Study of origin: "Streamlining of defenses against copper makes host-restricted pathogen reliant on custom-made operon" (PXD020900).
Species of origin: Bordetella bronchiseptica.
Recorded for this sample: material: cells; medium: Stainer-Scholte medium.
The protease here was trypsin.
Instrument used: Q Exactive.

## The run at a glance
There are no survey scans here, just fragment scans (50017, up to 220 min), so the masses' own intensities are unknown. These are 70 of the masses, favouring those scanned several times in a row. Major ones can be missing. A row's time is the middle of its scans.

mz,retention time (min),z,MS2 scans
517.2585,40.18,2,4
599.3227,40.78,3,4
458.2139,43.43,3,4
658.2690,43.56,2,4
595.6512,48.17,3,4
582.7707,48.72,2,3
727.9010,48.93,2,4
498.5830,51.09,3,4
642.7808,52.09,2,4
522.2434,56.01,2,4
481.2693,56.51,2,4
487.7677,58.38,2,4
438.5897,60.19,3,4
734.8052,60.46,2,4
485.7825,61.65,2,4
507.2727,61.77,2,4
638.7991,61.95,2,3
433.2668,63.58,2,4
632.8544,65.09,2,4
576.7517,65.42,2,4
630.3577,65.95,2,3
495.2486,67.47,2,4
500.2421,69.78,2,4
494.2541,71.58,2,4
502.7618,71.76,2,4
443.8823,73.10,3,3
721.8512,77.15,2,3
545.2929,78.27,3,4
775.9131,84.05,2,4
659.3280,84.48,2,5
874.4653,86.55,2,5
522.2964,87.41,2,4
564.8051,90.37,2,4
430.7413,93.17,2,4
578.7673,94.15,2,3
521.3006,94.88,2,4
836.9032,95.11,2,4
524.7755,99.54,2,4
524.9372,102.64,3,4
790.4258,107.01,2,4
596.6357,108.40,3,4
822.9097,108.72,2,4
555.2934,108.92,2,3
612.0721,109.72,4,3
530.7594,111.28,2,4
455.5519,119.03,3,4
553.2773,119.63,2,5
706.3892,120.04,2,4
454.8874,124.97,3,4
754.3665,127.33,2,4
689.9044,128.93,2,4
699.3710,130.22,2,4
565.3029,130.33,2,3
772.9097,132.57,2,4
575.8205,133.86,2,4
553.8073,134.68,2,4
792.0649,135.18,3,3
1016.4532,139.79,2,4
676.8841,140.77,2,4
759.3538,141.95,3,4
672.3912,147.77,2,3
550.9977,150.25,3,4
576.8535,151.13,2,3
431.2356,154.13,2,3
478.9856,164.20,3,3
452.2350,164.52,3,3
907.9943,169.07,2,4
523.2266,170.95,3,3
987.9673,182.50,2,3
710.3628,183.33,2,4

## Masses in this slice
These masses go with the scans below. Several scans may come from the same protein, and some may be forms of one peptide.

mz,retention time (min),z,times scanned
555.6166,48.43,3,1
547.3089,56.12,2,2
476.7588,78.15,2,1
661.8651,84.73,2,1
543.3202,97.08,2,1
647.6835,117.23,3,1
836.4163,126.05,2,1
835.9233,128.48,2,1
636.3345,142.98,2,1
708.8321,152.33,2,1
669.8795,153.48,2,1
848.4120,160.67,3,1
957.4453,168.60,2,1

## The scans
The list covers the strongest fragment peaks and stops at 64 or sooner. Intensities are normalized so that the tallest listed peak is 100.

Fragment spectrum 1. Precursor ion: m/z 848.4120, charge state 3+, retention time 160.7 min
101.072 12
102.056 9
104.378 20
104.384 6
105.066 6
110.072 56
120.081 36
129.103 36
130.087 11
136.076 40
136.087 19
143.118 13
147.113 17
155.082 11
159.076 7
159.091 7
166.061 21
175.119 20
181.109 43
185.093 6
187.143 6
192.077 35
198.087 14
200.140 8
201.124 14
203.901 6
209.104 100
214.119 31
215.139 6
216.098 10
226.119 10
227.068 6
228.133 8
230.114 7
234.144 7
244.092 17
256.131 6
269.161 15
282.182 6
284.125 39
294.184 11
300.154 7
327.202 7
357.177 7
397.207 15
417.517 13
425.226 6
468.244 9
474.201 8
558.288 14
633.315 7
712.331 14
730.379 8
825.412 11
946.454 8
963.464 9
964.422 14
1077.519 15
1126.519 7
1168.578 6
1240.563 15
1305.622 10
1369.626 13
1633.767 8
Sequence: AHPGELAYASAGIGGTQHLSAEMFK
Match probability: 90%
Protein: Tripartite tricarboxylate transporter family receptor (L490_4783, A0ABR4RFU4)
Peak annotations: imm. Q at 101.072 | imm. E at 102.056 | imm. H at 110.072 | imm. F at 120.081 | y1-H2O at 129.103 | y1-NH3 at 130.087 | imm. Y at 136.076 | y1 at 147.113 | a2 at 181.109 | internal-SAG-H2O at 198.087 | b2 at 209.104 | internal-SAG at 216.098 | internal-GIG at 228.133 | internal-ASA at 230.114 | internal-PGE at 284.125 | y2 at 294.184 | internal-GEL at 300.154 | internal-PGEL at 397.207 | y3 at 425.226 | internal-PGELA at 468.244 | b5-H2O at 474.201 | y6 at 712.331 | y7 at 825.412 | y12 at 1305.622

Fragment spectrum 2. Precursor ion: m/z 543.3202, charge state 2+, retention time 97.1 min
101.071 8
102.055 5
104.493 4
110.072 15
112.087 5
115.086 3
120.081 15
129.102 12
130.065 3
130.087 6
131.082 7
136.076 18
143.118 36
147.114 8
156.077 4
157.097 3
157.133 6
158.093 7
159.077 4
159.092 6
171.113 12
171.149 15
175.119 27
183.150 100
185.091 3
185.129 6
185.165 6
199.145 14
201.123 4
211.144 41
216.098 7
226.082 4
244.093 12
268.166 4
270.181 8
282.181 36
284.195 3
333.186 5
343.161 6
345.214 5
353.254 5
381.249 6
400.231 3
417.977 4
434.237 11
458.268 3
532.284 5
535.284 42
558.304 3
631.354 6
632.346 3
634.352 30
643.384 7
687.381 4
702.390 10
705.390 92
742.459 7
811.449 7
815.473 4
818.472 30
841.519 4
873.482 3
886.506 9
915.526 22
Sequence: AVPLAVTTASR
Match probability: 99%
Protein: Tripartite tricarboxylate transporter family receptor (L490_4783, A0ABR4RFU4)
Peak annotations: imm. R-NH3 at 112.087 | internal-AS-CO at 131.082 | a2 at 143.118 | internal-LA-CO at 157.133 | y1-NH3 at 158.093 | internal-AS at 159.077 | b2 at 171.113 | y1 at 175.119 | internal-PL-CO at 183.150 | internal-LA at 185.129 | internal-VT at 201.123 | internal-PL at 211.144 | b3 at 268.166 | internal-PLA at 282.181 | internal-LAV at 284.195 | y3 at 333.186 | a4 at 353.254 | b4 at 381.249 | y4 at 434.237 | y9++ at 458.268 | y5 at 535.284 | y6 at 634.352 | y7-H2O at 687.381 | y7 at 705.390 | y8 at 818.472 | y9 at 915.526

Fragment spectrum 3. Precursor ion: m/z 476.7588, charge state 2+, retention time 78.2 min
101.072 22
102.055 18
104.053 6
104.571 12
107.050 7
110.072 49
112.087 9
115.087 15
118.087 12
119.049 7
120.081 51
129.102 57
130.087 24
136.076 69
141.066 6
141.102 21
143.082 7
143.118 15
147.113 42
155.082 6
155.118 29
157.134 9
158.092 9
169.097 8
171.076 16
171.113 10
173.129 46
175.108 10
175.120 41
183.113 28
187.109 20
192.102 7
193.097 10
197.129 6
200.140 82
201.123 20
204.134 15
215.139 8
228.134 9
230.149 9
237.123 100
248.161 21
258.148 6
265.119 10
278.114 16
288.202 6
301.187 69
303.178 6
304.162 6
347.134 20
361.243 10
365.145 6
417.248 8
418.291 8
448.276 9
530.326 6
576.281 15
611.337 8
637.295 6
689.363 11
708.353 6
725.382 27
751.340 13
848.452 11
Sequence: NINYSLTK
Match probability: 99%
Protein: Tripartite tricarboxylate transporter family receptor (L490_4783, A0ABR4RFU4)
Peak annotations: y1-H2O at 129.102 | y1-NH3 at 130.087 | imm. Y at 136.076 | y1 at 147.113 | a2 at 200.140 | b2 at 228.134 | y2-H2O at 230.149 | y2 at 248.161 | internal-NYS-H2O at 347.134 | y3 at 361.243 | internal-NYS at 365.145 | y4 at 448.276 | y5 at 611.337 | y6-NH3 at 708.353 | y6 at 725.382

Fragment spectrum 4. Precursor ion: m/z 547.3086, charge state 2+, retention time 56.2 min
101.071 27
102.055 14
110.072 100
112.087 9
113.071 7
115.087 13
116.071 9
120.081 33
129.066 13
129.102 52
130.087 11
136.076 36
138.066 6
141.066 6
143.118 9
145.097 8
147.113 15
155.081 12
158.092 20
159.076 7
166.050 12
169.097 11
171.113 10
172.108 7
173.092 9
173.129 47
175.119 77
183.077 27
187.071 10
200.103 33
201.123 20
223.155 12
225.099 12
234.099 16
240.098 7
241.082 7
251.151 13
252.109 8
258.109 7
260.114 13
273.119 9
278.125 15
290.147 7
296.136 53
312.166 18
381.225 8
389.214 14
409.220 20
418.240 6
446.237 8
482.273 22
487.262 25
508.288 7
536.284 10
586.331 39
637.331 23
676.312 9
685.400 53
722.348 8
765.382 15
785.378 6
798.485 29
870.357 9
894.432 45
Sequence: GTHLVVGTPGR
Match probability: 99%
Protein: DEAD/DEAH box helicase (L490_4188, A0ABR4RHV8)
Peak annotations: imm. H at 110.072 | imm. R-NH3 at 112.087 | b2-H2O at 141.066 | y1-NH3 at 158.092 | b2 at 159.076 | y1 at 175.119 | b3-H2O at 278.125 | b3 at 296.136 | y3-NH3 at 312.166 | a4 at 381.225 | b4 at 409.220 | y5 at 487.262 | b5 at 508.288 | y6 at 586.331 | y7 at 685.400 | y8 at 798.485
Likely co-fragmented peptide: TVTAFEGGQGK/2 at m/z 547.78, with y1 at 147.113 | b2 at 201.123 | y4 at 389.214 | y5 at 446.237 | y7 at 722.348 | y9 at 894.432

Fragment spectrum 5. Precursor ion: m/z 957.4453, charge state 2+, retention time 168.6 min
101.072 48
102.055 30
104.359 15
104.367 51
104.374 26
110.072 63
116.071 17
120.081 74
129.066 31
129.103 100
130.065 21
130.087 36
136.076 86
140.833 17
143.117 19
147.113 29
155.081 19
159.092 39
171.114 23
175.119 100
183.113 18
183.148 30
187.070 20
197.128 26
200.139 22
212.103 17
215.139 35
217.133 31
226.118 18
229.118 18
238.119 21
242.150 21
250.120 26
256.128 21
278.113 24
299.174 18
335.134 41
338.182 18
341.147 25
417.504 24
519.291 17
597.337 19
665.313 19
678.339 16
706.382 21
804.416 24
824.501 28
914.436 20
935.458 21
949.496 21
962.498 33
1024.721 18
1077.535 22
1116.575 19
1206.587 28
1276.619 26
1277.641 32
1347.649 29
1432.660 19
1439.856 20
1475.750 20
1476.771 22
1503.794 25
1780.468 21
Sequence: unassigned

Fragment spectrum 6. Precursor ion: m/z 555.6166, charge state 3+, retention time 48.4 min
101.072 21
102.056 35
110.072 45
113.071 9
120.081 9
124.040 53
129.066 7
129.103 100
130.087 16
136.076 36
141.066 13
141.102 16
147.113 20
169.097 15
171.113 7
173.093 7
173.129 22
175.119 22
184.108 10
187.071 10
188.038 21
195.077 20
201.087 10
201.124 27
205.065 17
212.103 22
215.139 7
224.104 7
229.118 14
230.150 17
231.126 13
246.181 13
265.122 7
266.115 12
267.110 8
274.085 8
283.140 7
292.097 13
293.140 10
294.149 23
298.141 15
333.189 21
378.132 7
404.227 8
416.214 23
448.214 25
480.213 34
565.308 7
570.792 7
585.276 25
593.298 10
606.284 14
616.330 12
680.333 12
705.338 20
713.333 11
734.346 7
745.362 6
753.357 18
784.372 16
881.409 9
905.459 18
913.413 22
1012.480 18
Sequence: NPAEIKVEAQHDASR
Match probability: 99%
Protein: DEAD/DEAH box helicase (L490_4188, A0ABR4RHV8)
Peak annotations: imm. Q at 101.072 | imm. E at 102.056 | imm. H at 110.072 | y1 at 175.119 | a2 at 184.108 | b2-NH3 at 195.077 | b2 at 212.103 | b3-NH3 at 266.115 | b3 at 283.140 | y5++ at 293.140 | internal-PAE at 298.141 | y3 at 333.189 | y4 at 448.214 | y10++ at 570.792 | y5 at 585.276 | y6 at 713.333 | y7 at 784.372 | y8 at 913.413 | y9 at 1012.480
Likely co-fragmented peptide: LGKHEYEESIGEM(ox)K/3 at m/z 555.93, with y1 at 147.113 | b2 at 171.113 | y2 at 294.149 | y4 at 480.213 | b5 at 565.308 | y5 at 593.298 | y6 at 680.333

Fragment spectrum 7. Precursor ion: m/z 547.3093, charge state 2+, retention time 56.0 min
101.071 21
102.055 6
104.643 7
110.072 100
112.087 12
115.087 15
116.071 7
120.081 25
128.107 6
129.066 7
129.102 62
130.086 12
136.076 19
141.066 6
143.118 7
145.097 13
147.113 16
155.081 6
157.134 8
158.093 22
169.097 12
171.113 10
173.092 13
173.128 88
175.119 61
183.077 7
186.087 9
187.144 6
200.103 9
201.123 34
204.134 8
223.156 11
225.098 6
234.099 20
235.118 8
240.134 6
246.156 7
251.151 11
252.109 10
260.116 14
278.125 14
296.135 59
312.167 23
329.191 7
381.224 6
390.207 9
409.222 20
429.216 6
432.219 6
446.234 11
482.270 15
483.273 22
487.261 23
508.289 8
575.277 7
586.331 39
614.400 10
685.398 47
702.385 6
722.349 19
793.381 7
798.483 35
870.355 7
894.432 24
Same precursor as scan 4 and at about the same time. The peaks in common include that scan's b3, b4, b5, y1, y5, y6, y7 and y8.
Sequence: GTHLVVGTPGR
Match probability: 99%
Protein: DEAD/DEAH box helicase (L490_4188, A0ABR4RHV8)
Peak annotations: imm. H at 110.072 | imm. R-NH3 at 112.087 | b2-H2O at 141.066 | y1-NH3 at 158.093 | y1 at 175.119 | b3-H2O at 278.125 | b3 at 296.135 | y3-NH3 at 312.167 | y3 at 329.191 | a4 at 381.224 | b4 at 409.222 | y5 at 487.261 | b5 at 508.289 | y6 at 586.331 | y7 at 685.398 | y8 at 798.483
Likely co-fragmented peptide: TVTAFEGGQGK/2 at m/z 547.78, with y1 at 147.113 | b2 at 201.123 | y2 at 204.134 | y5 at 446.234 | y6 at 575.277 | y7 at 722.349 | y8 at 793.381 | y9 at 894.432

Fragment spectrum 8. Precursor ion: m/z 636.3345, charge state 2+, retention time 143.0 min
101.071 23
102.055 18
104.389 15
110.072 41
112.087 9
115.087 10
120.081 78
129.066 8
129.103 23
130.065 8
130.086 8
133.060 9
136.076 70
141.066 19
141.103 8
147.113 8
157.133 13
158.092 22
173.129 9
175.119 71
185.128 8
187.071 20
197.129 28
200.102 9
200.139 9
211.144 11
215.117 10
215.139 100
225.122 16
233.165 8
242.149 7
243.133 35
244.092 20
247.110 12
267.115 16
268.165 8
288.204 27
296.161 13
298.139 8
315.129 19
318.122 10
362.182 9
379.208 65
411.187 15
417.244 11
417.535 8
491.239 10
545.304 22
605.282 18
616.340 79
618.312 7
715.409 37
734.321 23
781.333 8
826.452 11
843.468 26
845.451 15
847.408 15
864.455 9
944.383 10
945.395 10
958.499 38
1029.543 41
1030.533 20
Sequence: ELADQVAQELR
Match probability: 99%
Protein: DEAD/DEAH box helicase (L490_4188, A0ABR4RHV8)
Peak annotations: imm. Q at 101.071 | a1 at 102.055 | imm. R-NH3 at 112.087 | internal-LA-CO at 157.133 | y1-NH3 at 158.092 | y1 at 175.119 | internal-LA at 185.128 | internal-AD at 187.071 | internal-AQ at 200.102 | a2 at 215.139 | b2-H2O at 225.122 | b2 at 243.133 | internal-DQ at 244.092 | y2 at 288.204 | b3-H2O at 296.161 | internal-ADQ at 315.129 | b4-H2O at 411.187 | y3 at 417.244 | y4 at 545.304 | y5 at 616.340 | y6 at 715.409 | y7 at 843.468 | y8 at 958.499 | y9 at 1029.543

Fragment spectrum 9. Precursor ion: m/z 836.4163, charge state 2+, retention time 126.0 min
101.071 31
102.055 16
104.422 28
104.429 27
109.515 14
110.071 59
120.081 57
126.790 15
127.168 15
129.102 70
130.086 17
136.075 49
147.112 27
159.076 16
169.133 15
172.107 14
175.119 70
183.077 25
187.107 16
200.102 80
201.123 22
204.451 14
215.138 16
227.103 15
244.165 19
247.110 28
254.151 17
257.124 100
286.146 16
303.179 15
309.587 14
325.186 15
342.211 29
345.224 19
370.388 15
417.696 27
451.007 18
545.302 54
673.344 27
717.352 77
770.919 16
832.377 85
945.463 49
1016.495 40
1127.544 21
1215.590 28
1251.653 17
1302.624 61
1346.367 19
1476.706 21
Sequence: AQGISAQALN(deam)GDLEQR
Match probability: 99%
Protein: DEAD/DEAH box helicase (L490_4188, A0ABR4RHV8)
Peak annotations: imm. Q at 101.071 | imm. E at 102.055 | internal-SA at 159.076 | a2 at 172.107 | y1 at 175.119 | b2-NH3 at 183.077 | b2 at 200.102 | internal-IS at 201.123 | b3 at 257.124 | y2-NH3 at 286.146 | y2 at 303.179 | y4 at 545.302 | y6 at 717.352 | y7 at 832.377 | y8 at 945.463 | y9 at 1016.495 | b12 at 1127.544 | y11 at 1215.590 | y12 at 1302.624

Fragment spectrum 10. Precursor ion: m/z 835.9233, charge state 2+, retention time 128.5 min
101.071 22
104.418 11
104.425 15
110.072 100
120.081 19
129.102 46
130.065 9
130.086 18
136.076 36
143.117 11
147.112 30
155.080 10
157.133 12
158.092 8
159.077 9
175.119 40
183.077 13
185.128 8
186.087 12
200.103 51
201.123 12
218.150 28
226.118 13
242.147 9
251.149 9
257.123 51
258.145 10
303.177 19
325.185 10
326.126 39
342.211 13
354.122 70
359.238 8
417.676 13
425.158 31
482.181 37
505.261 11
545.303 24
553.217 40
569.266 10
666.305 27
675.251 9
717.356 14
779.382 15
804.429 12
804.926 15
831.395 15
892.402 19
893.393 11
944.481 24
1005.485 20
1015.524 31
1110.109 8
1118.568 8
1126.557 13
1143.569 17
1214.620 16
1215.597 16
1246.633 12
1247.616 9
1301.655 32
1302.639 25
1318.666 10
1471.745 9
Compared with scan 9, the neutral mass is about 0.99 Da lighter. Shared peaks include scan 9's b2, b3, y1, y2, y4 and y6. Shifted by that mass: scan 9's b12 to 1126.557, y7 to 831.395, y8 to 944.481, y9 to 1015.524, y11 to 1214.620.
Sequence: AQGISAQALNGDLEQR
Match probability: 99%
Protein: DEAD/DEAH box helicase (L490_4188, A0ABR4RHV8)
Peak annotations: imm. Q at 101.071 | y1-NH3 at 158.092 | y1 at 175.119 | b2-NH3 at 183.077 | b2 at 200.103 | b3 at 257.123 | internal-GIS at 258.145 | y2 at 303.177 | y4 at 545.303 | y6 at 717.356 | y7 at 831.395 | y8 at 944.481 | y9 at 1015.524 | b12 at 1126.557 | y10 at 1143.569 | y11 at 1214.620 | y12 at 1301.655 | y14 at 1471.745

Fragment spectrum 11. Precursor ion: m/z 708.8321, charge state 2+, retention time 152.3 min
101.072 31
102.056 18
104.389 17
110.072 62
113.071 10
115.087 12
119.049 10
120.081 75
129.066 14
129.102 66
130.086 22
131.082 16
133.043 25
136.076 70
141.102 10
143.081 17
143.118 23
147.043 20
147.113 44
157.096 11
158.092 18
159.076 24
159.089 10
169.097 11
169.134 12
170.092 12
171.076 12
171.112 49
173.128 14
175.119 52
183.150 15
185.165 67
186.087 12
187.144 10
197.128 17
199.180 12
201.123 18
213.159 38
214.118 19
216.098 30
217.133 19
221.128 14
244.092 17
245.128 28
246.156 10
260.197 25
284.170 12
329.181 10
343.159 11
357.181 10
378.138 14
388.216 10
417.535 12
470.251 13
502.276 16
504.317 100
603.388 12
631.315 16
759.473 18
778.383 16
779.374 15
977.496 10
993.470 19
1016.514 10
Sequence: unidentified

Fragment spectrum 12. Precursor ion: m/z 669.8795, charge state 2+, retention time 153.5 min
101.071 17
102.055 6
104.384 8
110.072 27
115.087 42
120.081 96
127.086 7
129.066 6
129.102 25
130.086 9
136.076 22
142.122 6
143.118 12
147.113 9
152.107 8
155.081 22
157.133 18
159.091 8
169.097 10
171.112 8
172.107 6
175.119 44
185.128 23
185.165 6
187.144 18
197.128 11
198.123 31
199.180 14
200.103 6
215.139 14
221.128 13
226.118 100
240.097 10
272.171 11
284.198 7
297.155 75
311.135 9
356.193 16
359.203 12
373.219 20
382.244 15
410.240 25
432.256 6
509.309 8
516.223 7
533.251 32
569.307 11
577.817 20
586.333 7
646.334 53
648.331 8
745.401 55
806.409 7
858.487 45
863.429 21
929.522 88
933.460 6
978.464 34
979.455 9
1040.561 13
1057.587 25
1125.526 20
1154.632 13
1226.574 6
Sequence: LAPQALVLC(cam)PTR
Match probability: 99%
Protein: DEAD/DEAH box helicase (L490_4188, A0ABR4RHV8)
Peak annotations: imm. Q at 101.071 | a2 at 157.133 | y1 at 175.119 | b2 at 185.128 | internal-ALV at 284.198 | internal-APQ at 297.155 | y3-NH3 at 356.193 | y3 at 373.219 | a4 at 382.244 | b4 at 410.240 | internal-PQALV at 509.309 | y4-NH3 at 516.223 | y4 at 533.251 | y10-NH3++ at 569.307 | y10++ at 577.817 | y5 at 646.334 | y6 at 745.401 | y7 at 858.487 | y8 at 929.522 | y9-NH3 at 1040.561 | y9 at 1057.587 | y10 at 1154.632

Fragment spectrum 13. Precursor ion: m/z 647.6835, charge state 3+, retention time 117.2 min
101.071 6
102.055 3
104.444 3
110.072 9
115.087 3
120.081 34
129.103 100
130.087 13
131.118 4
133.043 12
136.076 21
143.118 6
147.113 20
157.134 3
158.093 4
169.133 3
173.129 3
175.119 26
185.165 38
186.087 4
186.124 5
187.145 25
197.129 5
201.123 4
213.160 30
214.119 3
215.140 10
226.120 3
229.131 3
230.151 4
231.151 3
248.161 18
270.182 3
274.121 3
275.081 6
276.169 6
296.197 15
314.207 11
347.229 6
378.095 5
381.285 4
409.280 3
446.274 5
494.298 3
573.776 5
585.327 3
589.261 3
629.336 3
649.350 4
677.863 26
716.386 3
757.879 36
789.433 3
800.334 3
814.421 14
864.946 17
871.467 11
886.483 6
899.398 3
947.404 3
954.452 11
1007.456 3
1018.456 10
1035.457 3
Sequence: VLTLC(cam)GGAAARPQAESLAR
Match probability: 99%
Protein: DEAD/DEAH box helicase (L490_4188, A0ABR4RHV8)
Peak annotations: imm. Q at 101.071 | imm. E at 102.055 | imm. C(cam) at 133.043 | y1-NH3 at 158.093 | y1 at 175.119 | a2 at 185.165 | internal-GGA at 186.087 | b2 at 213.160 | internal-AAA at 214.119 | y2-NH3 at 229.131 | internal-C(cam)GG at 275.081 | b3-H2O at 296.197 | b3 at 314.207 | b4-H2O at 409.280 | y4 at 446.274 | y11++ at 585.327 | y13++ at 649.350 | y14++ at 677.863 | y15++ at 757.879 | y16++ at 814.421 | y17++ at 864.946 | y8 at 871.467

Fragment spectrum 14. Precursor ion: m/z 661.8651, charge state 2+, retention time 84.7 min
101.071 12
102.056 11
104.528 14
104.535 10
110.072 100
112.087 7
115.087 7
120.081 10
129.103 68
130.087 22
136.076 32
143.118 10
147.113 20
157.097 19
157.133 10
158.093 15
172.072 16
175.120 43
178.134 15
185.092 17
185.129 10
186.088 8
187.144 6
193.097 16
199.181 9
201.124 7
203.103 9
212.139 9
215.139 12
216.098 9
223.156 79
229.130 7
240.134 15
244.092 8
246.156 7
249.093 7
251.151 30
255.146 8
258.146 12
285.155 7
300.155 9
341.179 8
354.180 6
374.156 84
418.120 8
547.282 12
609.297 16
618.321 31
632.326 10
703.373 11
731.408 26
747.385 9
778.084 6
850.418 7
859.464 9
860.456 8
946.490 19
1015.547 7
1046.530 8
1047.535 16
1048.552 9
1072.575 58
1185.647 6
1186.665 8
Sequence: HIGQALGSAELAR
Match probability: 99%
Protein: Tripartite tricarboxylate transporter family receptor (L490_4783, A0ABR4RFU4)
Peak annotations: imm. Q at 101.071 | imm. E at 102.056 | imm. H at 110.072 | imm. R-NH3 at 112.087 | y1-NH3 at 158.093 | y1 at 175.120 | internal-GSA at 216.098 | a2 at 223.156 | y2-NH3 at 229.130 | internal-LGS-H2O at 240.134 | y2 at 246.156 | b2 at 251.151 | internal-LGS at 258.146 | y7 at 703.373 | b8-NH3 at 747.385 | y10 at 1015.547 | y11 at 1072.575

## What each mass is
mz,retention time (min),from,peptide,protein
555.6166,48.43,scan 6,NPAEIKVEAQHDASR,DEAD/DEAH box helicase (A0ABR4RHV8)
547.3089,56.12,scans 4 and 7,GTHLVVGTPGR,DEAD/DEAH box helicase (A0ABR4RHV8)
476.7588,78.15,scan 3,NINYSLTK,Tripartite tricarboxylate transporter family receptor (A0ABR4RFU4)
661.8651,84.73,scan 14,HIGQALGSAELAR,Tripartite tricarboxylate transporter family receptor (A0ABR4RFU4)
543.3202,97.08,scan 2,AVPLAVTTASR,Tripartite tricarboxylate transporter family receptor (A0ABR4RFU4)
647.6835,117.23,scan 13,VLTLC(cam)GGAAARPQAESLAR,DEAD/DEAH box helicase (A0ABR4RHV8)
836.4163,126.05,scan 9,AQGISAQALN(deam)GDLEQR,DEAD/DEAH box helicase (A0ABR4RHV8)
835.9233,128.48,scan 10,AQGISAQALNGDLEQR,DEAD/DEAH box helicase (A0ABR4RHV8)
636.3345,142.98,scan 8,ELADQVAQELR,DEAD/DEAH box helicase (A0ABR4RHV8)
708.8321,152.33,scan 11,not assigned,-
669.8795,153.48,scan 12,LAPQALVLC(cam)PTR,DEAD/DEAH box helicase (A0ABR4RHV8)
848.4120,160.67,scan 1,AHPGELAYASAGIGGTQHLSAEMFK,Tripartite tricarboxylate transporter family receptor (A0ABR4RFU4)
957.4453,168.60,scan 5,not assigned,-

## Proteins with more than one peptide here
- Scans 1, 2, 3 and 14: 4 peptides of Tripartite tricarboxylate transporter family receptor (L490_4783, A0ABR4RFU4). These scans cover residues 104-111, 146-170, 216-226 and 269-281 of its 321 residues.
- Scans 4, 6, 7, 8, 9, 10, 12 and 13: 6 peptides of DEAD/DEAH box helicase (L490_4188, A0ABR4RHV8). These scans cover residues 71-93, 104-133, 202-216 and 264-279 of its 462 residues.